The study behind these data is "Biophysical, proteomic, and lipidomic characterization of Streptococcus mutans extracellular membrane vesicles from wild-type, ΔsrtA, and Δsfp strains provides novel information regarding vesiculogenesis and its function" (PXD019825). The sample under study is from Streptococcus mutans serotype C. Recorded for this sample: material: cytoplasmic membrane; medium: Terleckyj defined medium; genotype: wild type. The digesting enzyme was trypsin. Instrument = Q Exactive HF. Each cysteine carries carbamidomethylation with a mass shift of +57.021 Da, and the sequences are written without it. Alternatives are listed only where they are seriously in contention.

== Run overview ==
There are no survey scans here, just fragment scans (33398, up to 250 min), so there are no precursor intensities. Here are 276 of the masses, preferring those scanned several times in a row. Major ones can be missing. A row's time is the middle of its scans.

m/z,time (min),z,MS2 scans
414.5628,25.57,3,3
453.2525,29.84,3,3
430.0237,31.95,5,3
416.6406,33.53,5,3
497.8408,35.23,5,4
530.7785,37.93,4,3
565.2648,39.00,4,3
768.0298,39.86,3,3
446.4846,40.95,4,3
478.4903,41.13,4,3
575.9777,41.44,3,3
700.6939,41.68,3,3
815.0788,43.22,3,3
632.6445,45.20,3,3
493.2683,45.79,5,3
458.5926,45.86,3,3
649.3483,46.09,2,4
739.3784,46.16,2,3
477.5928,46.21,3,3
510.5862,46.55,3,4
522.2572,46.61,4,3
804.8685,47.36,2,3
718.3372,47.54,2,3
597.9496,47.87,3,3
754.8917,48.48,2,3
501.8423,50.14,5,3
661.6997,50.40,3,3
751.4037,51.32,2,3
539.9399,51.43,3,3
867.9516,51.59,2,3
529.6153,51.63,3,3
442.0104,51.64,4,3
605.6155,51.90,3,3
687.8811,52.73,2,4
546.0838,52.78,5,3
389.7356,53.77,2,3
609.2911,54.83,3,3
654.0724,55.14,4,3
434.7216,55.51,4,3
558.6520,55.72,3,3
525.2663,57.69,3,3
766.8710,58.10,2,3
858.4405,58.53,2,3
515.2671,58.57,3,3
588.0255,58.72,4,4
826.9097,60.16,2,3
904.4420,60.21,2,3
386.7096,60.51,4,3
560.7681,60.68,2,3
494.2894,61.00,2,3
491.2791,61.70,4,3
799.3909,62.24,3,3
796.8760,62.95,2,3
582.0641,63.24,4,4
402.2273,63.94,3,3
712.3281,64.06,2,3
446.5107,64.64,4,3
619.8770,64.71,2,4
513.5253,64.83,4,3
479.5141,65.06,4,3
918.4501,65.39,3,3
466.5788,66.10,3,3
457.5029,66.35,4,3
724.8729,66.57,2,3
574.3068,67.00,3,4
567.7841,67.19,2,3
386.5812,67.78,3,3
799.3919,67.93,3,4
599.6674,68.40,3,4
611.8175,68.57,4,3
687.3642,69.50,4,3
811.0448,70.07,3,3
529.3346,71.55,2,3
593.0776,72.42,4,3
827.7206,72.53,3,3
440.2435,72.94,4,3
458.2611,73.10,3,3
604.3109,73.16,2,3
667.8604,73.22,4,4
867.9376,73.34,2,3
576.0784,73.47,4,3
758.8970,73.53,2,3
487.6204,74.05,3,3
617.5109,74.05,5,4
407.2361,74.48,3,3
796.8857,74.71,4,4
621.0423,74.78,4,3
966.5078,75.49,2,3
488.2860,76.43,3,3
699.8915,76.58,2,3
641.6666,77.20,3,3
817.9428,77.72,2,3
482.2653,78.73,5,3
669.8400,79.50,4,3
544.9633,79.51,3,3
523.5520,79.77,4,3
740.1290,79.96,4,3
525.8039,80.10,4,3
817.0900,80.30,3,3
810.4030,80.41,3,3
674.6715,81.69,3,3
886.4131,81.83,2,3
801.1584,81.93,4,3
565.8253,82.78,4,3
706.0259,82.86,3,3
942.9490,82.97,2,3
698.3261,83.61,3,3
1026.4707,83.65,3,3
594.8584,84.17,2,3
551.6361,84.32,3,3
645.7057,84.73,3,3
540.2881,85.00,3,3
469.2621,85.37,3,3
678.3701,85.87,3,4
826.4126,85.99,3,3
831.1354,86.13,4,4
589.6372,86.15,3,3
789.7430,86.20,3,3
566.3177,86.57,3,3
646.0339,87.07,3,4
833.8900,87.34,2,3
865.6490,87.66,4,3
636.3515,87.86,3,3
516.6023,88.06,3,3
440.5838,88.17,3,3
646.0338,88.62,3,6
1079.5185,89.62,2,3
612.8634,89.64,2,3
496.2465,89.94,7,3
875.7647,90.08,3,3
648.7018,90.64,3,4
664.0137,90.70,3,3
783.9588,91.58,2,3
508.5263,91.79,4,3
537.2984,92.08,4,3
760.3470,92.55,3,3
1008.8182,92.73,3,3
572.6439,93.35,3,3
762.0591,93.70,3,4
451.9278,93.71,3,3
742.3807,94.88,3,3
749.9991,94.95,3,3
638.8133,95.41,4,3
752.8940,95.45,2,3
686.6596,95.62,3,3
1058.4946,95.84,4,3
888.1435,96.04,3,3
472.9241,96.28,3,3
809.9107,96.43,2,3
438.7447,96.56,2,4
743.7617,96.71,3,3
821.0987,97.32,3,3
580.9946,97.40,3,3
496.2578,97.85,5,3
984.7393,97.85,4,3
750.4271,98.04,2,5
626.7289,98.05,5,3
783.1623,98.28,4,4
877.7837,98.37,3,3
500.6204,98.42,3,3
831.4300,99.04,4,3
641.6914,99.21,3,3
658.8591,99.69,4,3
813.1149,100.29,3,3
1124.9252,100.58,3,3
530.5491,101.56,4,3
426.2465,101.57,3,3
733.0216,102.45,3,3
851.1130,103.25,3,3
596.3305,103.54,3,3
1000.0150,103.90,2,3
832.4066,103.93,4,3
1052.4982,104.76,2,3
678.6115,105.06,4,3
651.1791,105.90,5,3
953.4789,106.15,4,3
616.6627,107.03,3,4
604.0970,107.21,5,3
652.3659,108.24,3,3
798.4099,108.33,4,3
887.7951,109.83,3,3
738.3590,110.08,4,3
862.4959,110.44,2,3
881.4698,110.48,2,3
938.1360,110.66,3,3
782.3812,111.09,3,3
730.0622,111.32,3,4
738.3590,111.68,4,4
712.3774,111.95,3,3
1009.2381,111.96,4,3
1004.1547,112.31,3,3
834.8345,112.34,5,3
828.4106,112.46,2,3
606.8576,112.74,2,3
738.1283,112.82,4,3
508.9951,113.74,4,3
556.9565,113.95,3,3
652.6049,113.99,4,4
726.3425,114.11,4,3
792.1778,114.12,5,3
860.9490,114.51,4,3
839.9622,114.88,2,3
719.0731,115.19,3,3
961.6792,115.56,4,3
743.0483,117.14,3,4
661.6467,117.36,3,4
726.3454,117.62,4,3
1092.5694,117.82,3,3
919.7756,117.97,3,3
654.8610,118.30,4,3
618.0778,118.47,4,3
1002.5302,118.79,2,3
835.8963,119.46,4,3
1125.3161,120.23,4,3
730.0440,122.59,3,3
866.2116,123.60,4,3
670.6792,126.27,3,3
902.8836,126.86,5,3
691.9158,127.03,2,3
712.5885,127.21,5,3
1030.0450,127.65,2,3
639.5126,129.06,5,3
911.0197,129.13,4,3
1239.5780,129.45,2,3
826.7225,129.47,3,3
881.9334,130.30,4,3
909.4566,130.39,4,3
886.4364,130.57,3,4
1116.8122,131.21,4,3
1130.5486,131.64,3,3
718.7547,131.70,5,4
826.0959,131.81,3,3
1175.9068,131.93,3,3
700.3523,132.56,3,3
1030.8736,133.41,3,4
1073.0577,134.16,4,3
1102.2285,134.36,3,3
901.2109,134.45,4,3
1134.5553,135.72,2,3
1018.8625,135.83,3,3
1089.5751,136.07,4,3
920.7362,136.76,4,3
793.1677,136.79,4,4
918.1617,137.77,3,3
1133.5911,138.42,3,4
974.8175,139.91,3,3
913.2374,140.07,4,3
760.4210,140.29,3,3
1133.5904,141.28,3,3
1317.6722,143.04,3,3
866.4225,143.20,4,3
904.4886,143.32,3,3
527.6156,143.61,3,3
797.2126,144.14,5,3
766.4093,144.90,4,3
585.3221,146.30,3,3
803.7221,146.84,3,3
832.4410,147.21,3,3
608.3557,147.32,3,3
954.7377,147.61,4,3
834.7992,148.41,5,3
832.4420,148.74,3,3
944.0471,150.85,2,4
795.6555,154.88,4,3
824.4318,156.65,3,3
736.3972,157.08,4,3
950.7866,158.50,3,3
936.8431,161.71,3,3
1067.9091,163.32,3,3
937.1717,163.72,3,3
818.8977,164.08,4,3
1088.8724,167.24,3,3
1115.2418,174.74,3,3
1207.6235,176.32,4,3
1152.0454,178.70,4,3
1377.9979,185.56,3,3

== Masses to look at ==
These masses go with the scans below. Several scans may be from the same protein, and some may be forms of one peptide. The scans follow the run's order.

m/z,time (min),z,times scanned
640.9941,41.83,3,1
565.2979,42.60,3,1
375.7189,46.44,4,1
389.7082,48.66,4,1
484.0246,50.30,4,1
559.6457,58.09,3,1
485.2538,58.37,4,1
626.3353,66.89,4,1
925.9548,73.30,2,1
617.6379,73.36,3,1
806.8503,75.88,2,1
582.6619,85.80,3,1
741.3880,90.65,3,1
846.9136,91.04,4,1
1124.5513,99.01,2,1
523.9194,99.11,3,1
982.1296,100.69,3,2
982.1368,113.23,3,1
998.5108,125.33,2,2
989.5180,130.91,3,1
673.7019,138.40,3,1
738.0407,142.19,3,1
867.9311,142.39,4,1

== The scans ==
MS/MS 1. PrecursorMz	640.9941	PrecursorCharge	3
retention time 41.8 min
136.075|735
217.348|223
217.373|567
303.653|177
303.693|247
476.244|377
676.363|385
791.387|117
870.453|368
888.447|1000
Ion assignments: 476.24 is y5+, 676.36 is y7+ +SL, 791.39 is y8+ +N[Deamidated], 888.45 is y9+ +P, 870.45 is b9+, 136.08 is imm(Y)
First choice: VGLSDKAQAYPN[Deamidated]SLSGGQK
Confidence in the match: likely, 75%
Could also be: something else, unlikely, 25%

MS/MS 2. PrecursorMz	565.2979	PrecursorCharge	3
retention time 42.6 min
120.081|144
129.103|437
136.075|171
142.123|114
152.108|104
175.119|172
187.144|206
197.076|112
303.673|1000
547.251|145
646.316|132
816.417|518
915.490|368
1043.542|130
Ion assignments: 175.12 is y1+ +R, 547.25 is y4+ +NEE, 646.32 is y5+ +V, 816.42 is y7+ +GL, 915.49 is y8+ +V, 1043.54 is y9+ +Q, 187.14 is a2+
First choice: LTEIGHQVGLVNEER
Confidence in the match: probable, 90%

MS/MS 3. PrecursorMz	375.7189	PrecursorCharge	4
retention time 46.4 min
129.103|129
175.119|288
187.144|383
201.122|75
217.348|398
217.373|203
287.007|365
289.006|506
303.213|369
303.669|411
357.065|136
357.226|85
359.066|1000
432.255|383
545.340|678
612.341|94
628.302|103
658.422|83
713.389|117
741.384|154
Ion assignments: 175.12 is y1+ +R, 303.21 is y2+ +K, 432.26 is y3+ +E, 545.34 is y4+ +I, 658.42 is y5+ +I, 713.39 is b6+, 187.14 is a2+
First choice: TLRDLNEIIEKR
Confidence in the match: confident, 99%

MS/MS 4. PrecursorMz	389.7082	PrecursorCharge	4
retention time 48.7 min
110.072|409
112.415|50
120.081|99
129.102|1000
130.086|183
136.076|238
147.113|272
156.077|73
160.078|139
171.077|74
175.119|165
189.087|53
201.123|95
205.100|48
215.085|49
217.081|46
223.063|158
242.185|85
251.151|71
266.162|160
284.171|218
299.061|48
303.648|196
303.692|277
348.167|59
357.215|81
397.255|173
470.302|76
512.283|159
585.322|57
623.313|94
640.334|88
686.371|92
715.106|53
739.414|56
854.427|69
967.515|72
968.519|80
Ion assignments: 147.11 is y1+ +K, 284.17 is y2+ +H, 397.26 is y3+ +L, 512.28 is y4+ +D, 640.33 is y5+ +Q, 739.41 is y6+ +V, 854.43 is y7+ +D, 967.52 is y8+ +I, 129.10 is y1-H2O+, 130.09 is y1-NH3+, 266.16 is y2-H2O+, 623.31 is y5-NH3+, 215.09 is b2-H2O+, 205.10 is a2+, 357.22 is internal-DLK, 110.07 is imm(H), 968.52 is y8+ 13C
First choice: MTDLKIDVQDLHK
Confidence in the match: confident, 99%

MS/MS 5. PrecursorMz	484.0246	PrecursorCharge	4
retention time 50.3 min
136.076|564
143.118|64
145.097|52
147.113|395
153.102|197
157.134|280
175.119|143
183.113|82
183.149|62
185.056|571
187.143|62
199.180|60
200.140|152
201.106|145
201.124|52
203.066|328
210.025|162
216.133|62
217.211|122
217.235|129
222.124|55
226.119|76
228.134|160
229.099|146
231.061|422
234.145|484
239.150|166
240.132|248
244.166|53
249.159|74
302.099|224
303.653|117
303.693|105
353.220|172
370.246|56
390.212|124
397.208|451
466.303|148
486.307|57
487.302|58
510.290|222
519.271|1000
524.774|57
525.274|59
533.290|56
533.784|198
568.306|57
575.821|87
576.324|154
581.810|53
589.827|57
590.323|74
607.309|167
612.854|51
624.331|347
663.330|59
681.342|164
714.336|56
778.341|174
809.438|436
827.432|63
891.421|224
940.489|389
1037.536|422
Ion assignments: 147.11 is y1+ +K, 234.15 is y2+ +S, 397.21 is y3+ +Y, 510.29 is y4+ +L, 624.33 is y5+ +N, 370.25 is b3+ +QKI, 216.13 is y2-H2O+, 607.31 is y5-NH3+, 239.15 is b2-H2O+, 240.13 is b2-NH3+, 353.22 is b3-NH3+, 466.30 is b4-NH3+, 533.29 is b9-H2O++, 533.78 is b9-NH3++, 589.83 is b10-H2O++, 590.32 is b10-NH3++, 136.08 is imm(Y)
First choice: QKIIENNKDILNLYSK
Confidence in the match: probable, 90%
Likely also present: DDALPMKEEYIK, charge 3, m/z 484.57; its peaks: 231.06 is b2+, 302.10 is b3+, 681.34 is y5+, 809.44 is y6+, 1037.54 is y8+

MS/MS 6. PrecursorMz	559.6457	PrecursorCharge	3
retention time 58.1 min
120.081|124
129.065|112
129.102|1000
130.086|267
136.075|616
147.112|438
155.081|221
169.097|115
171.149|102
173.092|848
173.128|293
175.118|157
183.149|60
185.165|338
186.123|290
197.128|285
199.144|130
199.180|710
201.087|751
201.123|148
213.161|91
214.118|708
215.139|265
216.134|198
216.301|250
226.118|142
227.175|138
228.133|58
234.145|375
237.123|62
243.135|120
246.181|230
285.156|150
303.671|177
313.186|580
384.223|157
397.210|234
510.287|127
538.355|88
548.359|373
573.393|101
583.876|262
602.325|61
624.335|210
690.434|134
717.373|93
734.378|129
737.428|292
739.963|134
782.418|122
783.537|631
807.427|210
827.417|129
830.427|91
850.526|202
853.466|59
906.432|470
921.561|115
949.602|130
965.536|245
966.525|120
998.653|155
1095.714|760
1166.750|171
Compared with scan 5, this peptide measures about 256.15 Da lighter. Shared peaks include scan 5's y1+, y2+, y3+, y4+ and y5+.
Ion assignments: 147.11 is y1+ +K, 234.15 is y2+ +S, 397.21 is y3+ +Y, 510.29 is y4+ +L, 624.34 is y5+ +N, 737.43 is y6+ +L, 965.54 is y8+ +DI, 782.42 is y13++, 227.18 is b2+ +II, 827.42 is b7+, 129.10 is y1-H2O+, 130.09 is y1-NH3+, 216.13 is y2-H2O+, 303.67 is y5-H2O++, 717.37 is y12-NH3++, 199.18 is a2+, 136.08 is imm(Y)
First choice: IIENNKDILNLYSK
Confidence in the match: confident, 99%
Likely also present: AEVNVAPSKPITILVK, charge 3, m/z 560.34; its peaks: 201.09 is b2+, 246.18 is y2+, 573.39 is y5+, 783.54 is y7+, 998.65 is y9+, 1095.71 is y10+, 1166.75 is y11+

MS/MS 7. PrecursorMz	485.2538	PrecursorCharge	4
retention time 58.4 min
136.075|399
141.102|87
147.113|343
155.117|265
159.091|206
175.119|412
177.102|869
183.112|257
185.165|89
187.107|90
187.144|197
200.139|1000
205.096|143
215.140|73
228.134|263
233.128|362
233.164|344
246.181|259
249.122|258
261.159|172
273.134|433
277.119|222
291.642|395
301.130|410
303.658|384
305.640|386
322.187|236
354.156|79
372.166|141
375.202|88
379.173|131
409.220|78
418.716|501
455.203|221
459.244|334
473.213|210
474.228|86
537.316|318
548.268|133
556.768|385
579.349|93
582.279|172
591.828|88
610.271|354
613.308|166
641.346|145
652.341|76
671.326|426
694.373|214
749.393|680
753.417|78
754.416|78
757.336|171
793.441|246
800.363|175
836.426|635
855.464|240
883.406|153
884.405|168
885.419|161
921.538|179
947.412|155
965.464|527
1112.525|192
Ion assignments: 147.11 is y1+ +K, 246.18 is y2+ +V, 579.35 is y5+ +FSV, 694.37 is y6+ +D, 793.44 is y7+ +V, 921.54 is y8+ +K, 301.13 is b2+ +HY, 372.17 is b3+ +A, 473.21 is b4+ +T, 610.27 is b5+ +H, 305.64 is b5++, 757.34 is b6+ +F, 379.17 is b6++, 354.16 is b3-H2O+, 455.20 is b4-H2O+, 671.33 is b11-H2O++, 273.13 is a2+, 582.28 is a5+, 136.08 is imm(Y)
First choice: HYATHFPYKVDFSVVK
Confidence in the match: confident, 99%
Likely also present: NLIFESPDKSFR, charge 3, m/z 484.92; its peaks: 175.12 is y1+, 228.13 is b2+, 322.19 is y2+, 409.22 is y3+, 537.32 is y4+, 652.34 is y5+, 749.39 is y6+, 836.43 is y7+, 965.46 is y8+

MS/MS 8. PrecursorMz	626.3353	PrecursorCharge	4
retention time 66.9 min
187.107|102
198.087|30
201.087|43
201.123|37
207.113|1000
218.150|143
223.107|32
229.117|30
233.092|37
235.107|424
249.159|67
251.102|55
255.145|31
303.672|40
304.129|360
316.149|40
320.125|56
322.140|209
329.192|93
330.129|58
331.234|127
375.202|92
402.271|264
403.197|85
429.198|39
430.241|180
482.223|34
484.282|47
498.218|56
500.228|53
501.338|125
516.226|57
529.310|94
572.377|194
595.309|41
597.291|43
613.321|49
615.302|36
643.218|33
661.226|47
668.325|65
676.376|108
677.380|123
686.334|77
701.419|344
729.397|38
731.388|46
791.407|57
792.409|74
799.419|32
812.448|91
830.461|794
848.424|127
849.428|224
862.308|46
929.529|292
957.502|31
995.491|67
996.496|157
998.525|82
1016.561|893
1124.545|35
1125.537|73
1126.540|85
Ion assignments: no ion series assigned
First choice: not identified
Part of the spectrum fits: AYSVEEAVALAK, charge 2, m/z 625.83; its peaks: 218.15 is y2+, 235.11 is b2+, 322.14 is b3+, 331.23 is y3+, 402.27 is y4+, 501.34 is y5+, 572.38 is y6+, 701.42 is y7+, 830.46 is y8+, 929.53 is y9+, 1016.56 is y10+

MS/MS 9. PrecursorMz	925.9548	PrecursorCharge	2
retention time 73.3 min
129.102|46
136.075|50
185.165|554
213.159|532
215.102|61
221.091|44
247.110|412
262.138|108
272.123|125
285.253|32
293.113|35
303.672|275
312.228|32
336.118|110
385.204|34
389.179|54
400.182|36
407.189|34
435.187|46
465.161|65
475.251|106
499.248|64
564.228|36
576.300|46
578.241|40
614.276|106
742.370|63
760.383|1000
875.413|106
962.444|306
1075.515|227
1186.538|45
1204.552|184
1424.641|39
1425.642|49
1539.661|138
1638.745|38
Ion assignments: 262.14 is y2+ +DK, 475.25 is y4+ +NV, 576.30 is y5+ +T, 760.38 is y7+ +PS, 875.41 is y8+ +D, 962.44 is y9+ +S, 1075.52 is y10+ +L, 1204.55 is y11+ +E, 1424.64 is y13+ +GY, 1539.66 is y14+ +D, 1638.75 is y15+ +V, 213.16 is b2+ +VI, 312.23 is b3+ +V, 129.10 is y1-H2O+, 742.37 is y7-H2O+, 1186.54 is y11-H2O+, 185.17 is a2+, 215.10 is internal-VD, 221.09 is internal-GY, 272.12 is internal-VDG, 293.11 is internal-YE, 336.12 is internal-DGY, 400.18 is internal-PSTN, 435.19 is internal-VDGY, 465.16 is internal-DGYE, 499.25 is internal-PSTNV, 614.28 is internal-PSTNVD, 136.08 is imm(Y), 1425.64 is y13+ 13C
First choice: VIVDGYELSDPSTNVDK
Confidence in the match: confident, 99%

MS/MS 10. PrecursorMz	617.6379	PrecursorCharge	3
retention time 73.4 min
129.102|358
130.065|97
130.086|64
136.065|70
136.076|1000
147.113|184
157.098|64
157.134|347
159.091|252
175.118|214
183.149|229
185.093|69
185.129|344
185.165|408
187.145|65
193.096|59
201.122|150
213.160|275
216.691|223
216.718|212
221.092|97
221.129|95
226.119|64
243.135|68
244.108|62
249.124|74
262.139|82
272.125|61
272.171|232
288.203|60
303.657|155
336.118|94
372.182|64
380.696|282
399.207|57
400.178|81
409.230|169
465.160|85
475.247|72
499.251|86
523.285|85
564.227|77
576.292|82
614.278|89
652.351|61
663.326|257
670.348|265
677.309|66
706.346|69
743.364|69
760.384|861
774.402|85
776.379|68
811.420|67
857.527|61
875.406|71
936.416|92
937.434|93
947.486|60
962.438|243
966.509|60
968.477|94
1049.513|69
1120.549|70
Same neutral mass as scan 9, at another charge and at about the same time. The peaks in common include scan 9's b2+, y2+, y4+, y5+, y7+, y8+ and y9+.
Ion assignments: 147.11 is y1+ +K, 262.14 is y2+ +D, 475.25 is y4+ +NV, 576.29 is y5+ +T, 663.33 is y6+ +S, 760.38 is y7+ +P, 380.70 is y7++, 875.41 is y8+ +D, 962.44 is y9+ +S, 213.16 is b2+ +VI, 776.38 is b7+, 129.10 is y1-H2O+, 130.09 is y1-NH3+, 743.36 is y7-NH3+, 372.18 is y7-NH3++, 185.17 is a2+, 157.10 is internal-PS-CO, 185.09 is internal-PS, 193.10 is internal-GY-CO, 201.12 is internal-LS, 221.09 is internal-GY, 243.14 is internal-EL, 272.13 is internal-VDG, 336.12 is internal-DGY, 400.18 is internal-PSTN, 465.16 is internal-DGYE, 499.25 is internal-PSTNV, 614.28 is internal-PSTNVD, 136.08 is imm(Y)
First choice: VIVDGYELSDPSTNVDK
Confidence in the match: confident, 99%

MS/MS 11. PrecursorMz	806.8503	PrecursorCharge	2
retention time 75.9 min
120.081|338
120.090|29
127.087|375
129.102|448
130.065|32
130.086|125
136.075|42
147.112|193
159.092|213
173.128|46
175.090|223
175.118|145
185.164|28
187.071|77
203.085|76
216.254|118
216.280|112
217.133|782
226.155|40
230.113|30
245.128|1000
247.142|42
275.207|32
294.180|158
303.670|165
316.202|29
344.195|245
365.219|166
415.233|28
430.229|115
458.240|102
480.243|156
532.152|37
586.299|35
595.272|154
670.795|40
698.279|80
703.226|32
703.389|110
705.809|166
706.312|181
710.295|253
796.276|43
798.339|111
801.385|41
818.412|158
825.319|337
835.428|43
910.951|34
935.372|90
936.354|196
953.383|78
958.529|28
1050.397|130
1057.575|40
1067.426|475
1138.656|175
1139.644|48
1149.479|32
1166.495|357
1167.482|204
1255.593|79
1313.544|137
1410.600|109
Ion assignments: no ion series assigned
First choice: unassigned

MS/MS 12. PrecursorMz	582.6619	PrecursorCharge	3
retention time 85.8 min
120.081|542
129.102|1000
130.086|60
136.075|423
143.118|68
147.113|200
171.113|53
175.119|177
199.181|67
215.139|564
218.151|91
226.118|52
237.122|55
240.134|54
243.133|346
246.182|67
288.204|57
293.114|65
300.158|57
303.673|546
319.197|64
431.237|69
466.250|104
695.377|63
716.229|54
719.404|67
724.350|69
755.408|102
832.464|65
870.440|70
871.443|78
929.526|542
Ion assignments: 147.11 is y1+ +K, 218.15 is y2+ +A, 319.20 is y3+ +T, 719.40 is y7+, 832.46 is y8+ +L, 929.53 is y9+ +P, 243.13 is b2+ +IE, 129.10 is y1-H2O+, 130.09 is y1-NH3+, 215.14 is a2+, 143.12 is internal-LG-CO, 171.11 is internal-LG, 120.08 is imm(F)
First choice: IEELGFKPLTDALTAK
Confidence in the match: probable, 90%

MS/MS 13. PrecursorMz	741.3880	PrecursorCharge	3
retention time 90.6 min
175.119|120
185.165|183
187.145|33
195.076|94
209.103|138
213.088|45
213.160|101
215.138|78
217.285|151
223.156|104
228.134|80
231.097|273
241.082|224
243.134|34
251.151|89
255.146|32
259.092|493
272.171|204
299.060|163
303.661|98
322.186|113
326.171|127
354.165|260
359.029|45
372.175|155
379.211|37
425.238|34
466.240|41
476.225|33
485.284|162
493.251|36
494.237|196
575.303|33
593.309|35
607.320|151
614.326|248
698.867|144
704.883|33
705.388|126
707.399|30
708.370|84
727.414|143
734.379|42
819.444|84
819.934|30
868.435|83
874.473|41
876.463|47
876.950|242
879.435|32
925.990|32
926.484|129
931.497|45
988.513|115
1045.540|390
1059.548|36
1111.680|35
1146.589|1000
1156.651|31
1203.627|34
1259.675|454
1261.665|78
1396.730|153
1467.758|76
Ion assignments: 175.12 is y1+ +R, 272.17 is y2+ +P, 485.28 is y4+ +NV, 614.33 is y5+ +E, 727.41 is y6+ +I, 874.47 is y7+ +F, 931.50 is y8+ +G, 988.51 is y9+ +G, 1045.54 is y10+ +G, 1146.59 is y11+ +T, 1259.68 is y12+ +I, 1396.73 is y13+ +H, 698.87 is y13++, 1467.76 is y14+ +A, 734.38 is y14++, 819.44 is y16++ +GI, 876.46 is y17++ +N, 925.99 is y18++ +V, 259.09 is b2+ +EE, 372.18 is b3+ +L, 255.15 is y2-NH3+, 241.08 is b2-H2O+, 354.17 is b3-H2O+, 1059.55 is b10-NH3+, 231.10 is a2+, 185.17 is internal-LV-CO, 187.15 is internal-IT-CO, 209.10 is internal-AH, 213.16 is internal-LV, 215.14 is internal-IT, 223.16 is internal-HI-CO, 243.13 is internal-EL, 251.15 is internal-HI, 322.19 is internal-IAH, 379.21 is internal-GIAH
First choice: EELVNGIAHITGGGFIENVPR
Confidence in the match: confident, 99%

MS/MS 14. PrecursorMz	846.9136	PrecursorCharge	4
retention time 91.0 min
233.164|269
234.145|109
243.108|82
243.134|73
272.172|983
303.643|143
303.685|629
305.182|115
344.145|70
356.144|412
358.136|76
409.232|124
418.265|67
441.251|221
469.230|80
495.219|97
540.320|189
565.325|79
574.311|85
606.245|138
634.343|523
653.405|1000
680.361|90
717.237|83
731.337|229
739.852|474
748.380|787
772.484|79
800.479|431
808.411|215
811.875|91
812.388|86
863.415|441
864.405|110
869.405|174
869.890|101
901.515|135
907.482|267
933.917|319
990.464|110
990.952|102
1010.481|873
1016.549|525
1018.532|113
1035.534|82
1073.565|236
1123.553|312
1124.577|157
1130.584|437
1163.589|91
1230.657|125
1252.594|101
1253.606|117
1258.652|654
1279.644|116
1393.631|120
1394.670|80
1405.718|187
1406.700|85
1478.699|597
Ion assignments: 272.17 is y2+ +PR, 409.23 is y3+ +H, 634.34 is y5+ +PQ, 748.38 is y6+ +N, 863.42 is y7+ +D, 1010.48 is y8+ +F, 1123.55 is y9+ +I, 1252.59 is y10+ +E, 1478.70 is y12+ +PE, 739.85 is y12++, 811.88 is y14++ +GS, 869.41 is y15++ +D, 933.92 is y16++ +E, 990.46 is y17++ +L, 441.25 is b4+, 540.32 is b5+ +V, 653.41 is b6+ +I, 800.48 is b7+ +F, 901.52 is b8+ +T, 1016.55 is b9+ +D, 1073.57 is b10+ +G, 1130.58 is b11+ +G, 1258.65 is b12+ +Q, 1405.72 is b13+ +F, 731.34 is y12-NH3++, 772.48 is a7+, 1230.66 is a12+, 243.11 is internal-GGQ, 243.13 is internal-LE, 356.14 is internal-PEE, 358.14 is internal-DGGQ, 469.23 is internal-PEEI, 1253.61 is y10+ 13C
First choice: VANRVIFTDGGQFLEDGSPEEIFDNPQHPR
Confidence in the match: confident, 99%

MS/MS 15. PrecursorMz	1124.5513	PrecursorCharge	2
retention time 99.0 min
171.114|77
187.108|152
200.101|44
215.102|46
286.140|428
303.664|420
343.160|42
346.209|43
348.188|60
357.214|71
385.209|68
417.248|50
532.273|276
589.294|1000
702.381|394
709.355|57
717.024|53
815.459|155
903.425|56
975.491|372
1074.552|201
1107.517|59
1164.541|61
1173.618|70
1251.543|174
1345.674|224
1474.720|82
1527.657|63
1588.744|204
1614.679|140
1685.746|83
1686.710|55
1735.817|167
Ion assignments: 348.19 is y4+, 532.27 is y6+ +PS, 589.29 is y7+ +G, 702.38 is y8+ +I, 815.46 is y9+ +I, 975.49 is y10+ +C, 1074.55 is y11+ +V, 1173.62 is y12+ +V, 1345.67 is y14+ +GD, 1474.72 is y15+ +E, 1588.74 is y16+ +N, 1735.82 is y17+ +F, 171.11 is b2+ +GI, 286.14 is b3+ +D, 385.21 is b4+ +V, 903.43 is b8+, 187.11 is y2-NH3+, 357.21 is a4+, 215.10 is internal-DV, 343.16 is internal-DVQ
First choice: GIDVQFNEGDVVCIIGPSGSGK
Confidence in the match: confident, 99%
Likely also present: FGDGSVASFESGPWDYEAAQK, charge 2, m/z 1124.50; its peaks: 346.21 is y3+, 417.25 is y4+, 709.36 is y6+, 1107.52 is y9+, 1685.75 is y15+

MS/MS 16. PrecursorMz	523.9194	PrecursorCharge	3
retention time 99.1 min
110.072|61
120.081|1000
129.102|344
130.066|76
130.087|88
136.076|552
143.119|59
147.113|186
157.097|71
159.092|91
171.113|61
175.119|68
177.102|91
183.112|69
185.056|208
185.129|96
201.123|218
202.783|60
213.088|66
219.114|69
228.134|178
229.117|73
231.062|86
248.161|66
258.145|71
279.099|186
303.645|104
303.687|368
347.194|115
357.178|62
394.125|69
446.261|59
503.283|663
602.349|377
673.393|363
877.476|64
Ion assignments: 147.11 is y1+ +K, 347.19 is y3+ +AE, 446.26 is y4+ +V, 503.28 is y5+ +G, 602.35 is y6+ +V, 673.39 is y7+ +A, 877.48 is y9+ +GF, 231.06 is b2+ +DD, 394.13 is b3+ +Y, 129.10 is y1-H2O+, 130.09 is y1-NH3+, 258.15 is y2-H2O+, 143.12 is internal-AV-CO, 157.10 is internal-VG, 171.11 is internal-AV, 185.13 is internal-LA, 201.12 is internal-DL-CO, 219.11 is internal-FA, 228.13 is internal-AVG, 229.12 is internal-DL, 279.10 is internal-DY, 357.18 is internal-DLAG, 120.08 is imm(F), 136.08 is imm(Y)
First choice: DDYDLAGFAVGVAEK
Confidence in the match: confident, 99%

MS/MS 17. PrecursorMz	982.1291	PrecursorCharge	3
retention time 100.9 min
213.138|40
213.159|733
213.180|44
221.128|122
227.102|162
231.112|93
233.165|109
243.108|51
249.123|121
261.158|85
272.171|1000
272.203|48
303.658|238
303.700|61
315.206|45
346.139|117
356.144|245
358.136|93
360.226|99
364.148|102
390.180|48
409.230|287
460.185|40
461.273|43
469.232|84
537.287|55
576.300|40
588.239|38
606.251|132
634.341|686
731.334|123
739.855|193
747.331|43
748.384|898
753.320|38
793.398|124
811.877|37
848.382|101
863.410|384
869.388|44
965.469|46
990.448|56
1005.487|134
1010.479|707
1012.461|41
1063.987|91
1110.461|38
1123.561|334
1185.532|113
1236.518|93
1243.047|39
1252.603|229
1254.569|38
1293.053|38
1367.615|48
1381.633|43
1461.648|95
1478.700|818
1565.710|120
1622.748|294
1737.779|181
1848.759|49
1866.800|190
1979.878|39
Relative to scan 14, the neutral mass is about 440.26 Da lighter. The peaks in common include scan 14's y8+, y9+, y10+, y12+, y12++, y14++, y15++ and y17++. Shifted by that mass: scan 14's b7+ to 360.23 (b3+ here), b9+ to 576.30 (b5+ here), b13+ to 965.47 (b9+ here).
Ion assignments: 272.17 is y2+ +PR, 409.23 is y3+ +H, 537.29 is y4+ +Q, 634.34 is y5+ +P, 748.38 is y6+ +N, 863.41 is y7+ +D, 1010.48 is y8+ +F, 1123.56 is y9+ +I, 1252.60 is y10+ +E, 1381.63 is y11+ +E, 1478.70 is y12+ +P, 739.86 is y12++, 1565.71 is y13+ +S, 1622.75 is y14+ +G, 811.88 is y14++, 1737.78 is y15+ +D, 869.39 is y15++, 1866.80 is y16+ +E, 1979.88 is y17+ +L, 990.45 is y17++, 1063.99 is y18++ +F, 213.16 is b2+ +VI, 360.23 is b3+ +F, 461.27 is b4+ +T, 576.30 is b5+ +D, 965.47 is b9+, 731.33 is y12-NH3++, 221.13 is internal-FT-CO, 227.10 is internal-PE, 231.11 is internal-FT-H2O, 233.17 is internal-IF-CO, 243.11 is internal-GGQ, 249.12 is internal-FT, 261.16 is internal-IF, 346.14 is internal-FTD-H2O, 356.14 is internal-PEE, 358.14 is internal-DGGQ, 364.15 is internal-FTD
First choice: VIFTDGGQFLEDGSPEEIFDNPQHPR
Confidence in the match: confident, 99%

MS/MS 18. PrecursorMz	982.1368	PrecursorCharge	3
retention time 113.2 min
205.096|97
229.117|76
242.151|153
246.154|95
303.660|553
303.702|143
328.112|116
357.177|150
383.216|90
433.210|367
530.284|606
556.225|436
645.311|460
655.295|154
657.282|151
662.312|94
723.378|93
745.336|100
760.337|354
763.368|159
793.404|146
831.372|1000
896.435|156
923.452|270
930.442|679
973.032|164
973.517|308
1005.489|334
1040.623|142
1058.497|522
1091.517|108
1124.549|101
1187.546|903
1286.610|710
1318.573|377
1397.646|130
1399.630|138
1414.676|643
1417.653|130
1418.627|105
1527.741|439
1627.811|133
Ion assignments: 246.15 is y2+ +AR, 383.22 is y3+ +H, 530.28 is y4+ +F, 645.31 is y5+ +D, 760.34 is y6+ +D, 831.37 is y7+ +A, 930.44 is y8+ +V, 1058.50 is y9+ +Q, 1187.55 is y10+ +E, 1286.61 is y11+ +V, 1414.68 is y12+ +Q, 1527.74 is y13+ +I, 1091.52 is y19++, 205.10 is b2+ +FG, 433.21 is b4+ +LD, 662.31 is b6+ +TQ, 763.37 is b7+ +T, 1318.57 is b12+, 1417.65 is b13+ +V, 1397.65 is y12-NH3+, 1399.63 is b13-H2O+, 229.12 is internal-LD, 242.15 is internal-IQ, 328.11 is internal-PDD, 357.18 is internal-QVE, 556.23 is internal-PDDID, 655.30 is internal-PDDIDV
First choice: FGLDTQTPDDIDVIQVEQVADDFHAR
Confidence in the match: confident, 99%

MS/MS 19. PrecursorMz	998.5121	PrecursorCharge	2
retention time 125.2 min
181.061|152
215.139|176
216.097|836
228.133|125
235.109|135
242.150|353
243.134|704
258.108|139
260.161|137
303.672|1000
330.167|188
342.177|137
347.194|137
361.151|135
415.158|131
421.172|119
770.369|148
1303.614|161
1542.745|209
Ion assignments: no ion series assigned
First choice: none found

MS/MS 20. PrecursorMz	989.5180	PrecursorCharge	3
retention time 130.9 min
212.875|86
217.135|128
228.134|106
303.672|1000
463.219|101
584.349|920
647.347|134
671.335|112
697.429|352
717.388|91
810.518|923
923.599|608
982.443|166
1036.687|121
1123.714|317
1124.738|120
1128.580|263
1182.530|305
Ion assignments: 584.35 is y5+, 697.43 is y6+ +L, 810.52 is y7+ +I, 923.60 is y8+ +I, 1036.69 is y9+ +L, 1123.71 is y10+ +S, 671.34 is b7+
First choice: GQTEAALSQGFTYQETMSLIILPQAIR
Confidence in the match: probable, 90%

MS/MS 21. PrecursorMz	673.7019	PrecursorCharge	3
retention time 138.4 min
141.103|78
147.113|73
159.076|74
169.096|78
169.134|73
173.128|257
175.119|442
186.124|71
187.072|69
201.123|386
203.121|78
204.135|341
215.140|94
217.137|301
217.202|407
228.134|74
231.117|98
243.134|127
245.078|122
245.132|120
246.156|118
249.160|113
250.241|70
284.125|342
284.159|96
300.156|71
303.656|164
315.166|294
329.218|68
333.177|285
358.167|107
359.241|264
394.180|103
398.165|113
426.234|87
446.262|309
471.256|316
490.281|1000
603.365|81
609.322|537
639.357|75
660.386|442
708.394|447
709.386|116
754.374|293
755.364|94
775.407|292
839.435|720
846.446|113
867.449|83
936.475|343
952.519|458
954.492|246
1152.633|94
Ion assignments: 147.11 is y1+ +K, 204.14 is y2+ +G, 333.18 is y3+ +E, 446.26 is y4+ +L, 609.32 is y5+ +Y, 708.39 is y6+ +V, 839.44 is y7+ +M, 952.52 is y8+ +L, 1152.63 is y10+ +SI, 201.12 is b2+ +IS, 471.26 is b5+ +GVN, 754.37 is b8+ +PAD, 954.49 is b10+ +IS, 186.12 is y2-H2O+, 315.17 is y3-H2O+, 936.48 is b10-H2O+, 173.13 is a2+, 141.10 is internal-PA-CO, 159.08 is internal-AD-CO, 169.10 is internal-PA, 187.07 is internal-AD, 203.12 is internal-MV-CO, 215.14 is internal-LE-CO, 217.14 is internal-LM-CO, 231.12 is internal-MV, 243.13 is internal-LE, 245.13 is internal-LM, 284.13 is internal-PAD, 300.16 is internal-ADI, 394.18 is internal-MVY, 398.17 is internal-NPAD
First choice: ISGVNPADISILMVYLEGK
Confidence in the match: confident, 99%

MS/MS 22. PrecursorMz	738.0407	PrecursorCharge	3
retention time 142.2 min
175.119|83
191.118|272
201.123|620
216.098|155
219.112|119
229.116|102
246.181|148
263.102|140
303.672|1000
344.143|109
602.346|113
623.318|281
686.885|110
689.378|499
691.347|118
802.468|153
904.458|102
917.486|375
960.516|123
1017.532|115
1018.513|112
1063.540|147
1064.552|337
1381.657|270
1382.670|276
Ion assignments: 246.18 is y2+ +VK, 602.35 is y5+ +QLD, 689.38 is y6+ +S, 802.47 is y7+ +L, 917.49 is y8+ +D, 1064.55 is y9+ +F, 960.52 is b11+, 1017.53 is b12+ +G
First choice: LGVMGALGGFGGMFDLSQLDVK
Confidence in the match: probable, 90%

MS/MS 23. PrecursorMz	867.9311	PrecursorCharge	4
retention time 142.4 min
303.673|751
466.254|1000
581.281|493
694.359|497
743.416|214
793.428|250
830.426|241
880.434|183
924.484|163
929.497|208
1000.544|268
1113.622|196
Ion assignments: 743.42 is y6+, 830.43 is y7+ +S, 929.50 is y8+ +V, 1000.54 is y9+ +A, 1113.62 is y10+ +L, 880.43 is b23+++
First choice: YGEIKHDEMFEIFNMGIGLMLAVSPEKVDR
Confidence in the match: unlikely, 30%
Could also be: YGELKHDEMFEIFNMGIGLMLAVSPEKVDR, unlikely, 30%; something else, possible, 40%

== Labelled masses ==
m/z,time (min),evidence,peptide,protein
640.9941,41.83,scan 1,VGLSDKAQAYPN[Deamidated]SLSGGQK (uncertain),"Amino acid ABC transporter ATP-binding protein (A0AAX1K593), if the peptide is right"
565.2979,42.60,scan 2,LTEIGHQVGLVNEER,mnmG
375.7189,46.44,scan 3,TLRDLNEIIEKR,SMEK domain-containing protein (Q8DSK8)
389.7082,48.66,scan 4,MTDLKIDVQDLHK,Amino acid ABC transporter ATP-binding protein (A0AAX1K593)
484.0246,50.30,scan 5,QKIIENNKDILNLYSK,SMEK domain-containing protein (Q8DSK8)
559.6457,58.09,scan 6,IIENNKDILNLYSK,SMEK domain-containing protein (Q8DSK8)
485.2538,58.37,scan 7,HYATHFPYKVDFSVVK,truA
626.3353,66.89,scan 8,no label,-
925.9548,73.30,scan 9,VIVDGYELSDPSTNVDK,Amino acid ABC transporter ATP-binding protein (A0AAX1K593)
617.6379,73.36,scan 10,VIVDGYELSDPSTNVDK,Amino acid ABC transporter ATP-binding protein (A0AAX1K593)
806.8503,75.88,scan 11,no label,-
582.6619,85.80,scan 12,IEELGFKPLTDALTAK,mnmG
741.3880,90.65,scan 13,EELVNGIAHITGGGFIENVPR,purM
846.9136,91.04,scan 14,VANRVIFTDGGQFLEDGSPEEIFDNPQHPR,Amino acid ABC transporter ATP-binding protein (A0AAX1K593)
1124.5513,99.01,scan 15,GIDVQFNEGDVVCIIGPSGSGK,Amino acid ABC transporter ATP-binding protein (A0AAX1K593)
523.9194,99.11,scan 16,DDYDLAGFAVGVAEK,purM
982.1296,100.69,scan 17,VIFTDGGQFLEDGSPEEIFDNPQHPR,Amino acid ABC transporter ATP-binding protein (A0AAX1K593)
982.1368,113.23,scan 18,FGLDTQTPDDIDVIQVEQVADDFHAR,truA
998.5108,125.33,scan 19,no label,-
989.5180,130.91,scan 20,GQTEAALSQGFTYQETMSLIILPQAIR,Amino acid ABC transporter permease (A0AAX1K3L1)
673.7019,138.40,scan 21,ISGVNPADISILMVYLEGK,mnmG
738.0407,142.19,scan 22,LGVMGALGGFGGMFDLSQLDVK,purM
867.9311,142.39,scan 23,YGEIKHDEMFEIFNMGIGLMLAVSPEKVDR (only a guess),"purM, if the peptide is right"

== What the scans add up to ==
- Scans 2, 12 and 21: 3 peptides of tRNA uridine 5-carboxymethylaminomethyl modification enzyme MnmG (mnmG, Q8DRS6). These scans cover residues 451-465, 498-513 and 607-625 of its 631 residues.
- Scans 3, 5 and 6: 3 peptides of SMEK domain-containing protein (SMU_1773c, Q8DSK8). These scans cover residues 25-36 and 236-251 of its 311 residues.
- Scans 4, 9, 10, 14, 15 and 17: 5 peptides of Amino acid ABC transporter ATP-binding protein (IGS65_004090, A0AAX1K593). These scans cover residues 1-13, 23-44, 62-78 and 206-235 of its 246 residues. Scan 1 may belong here too.
- Scans 7 and 18: 2 peptides of tRNA pseudouridine synthase A (truA, Q8DWH1). These scans cover residues 78-103 and 127-142 of its 249 residues.
- Scans 13, 16 and 22: 3 peptides of Phosphoribosylformylglycinamidine cyclo-ligase (purM, Q8DWL1). These scans cover residues 34-55, 151-165 and 238-258 of its 340 residues. Scan 23 may belong here too.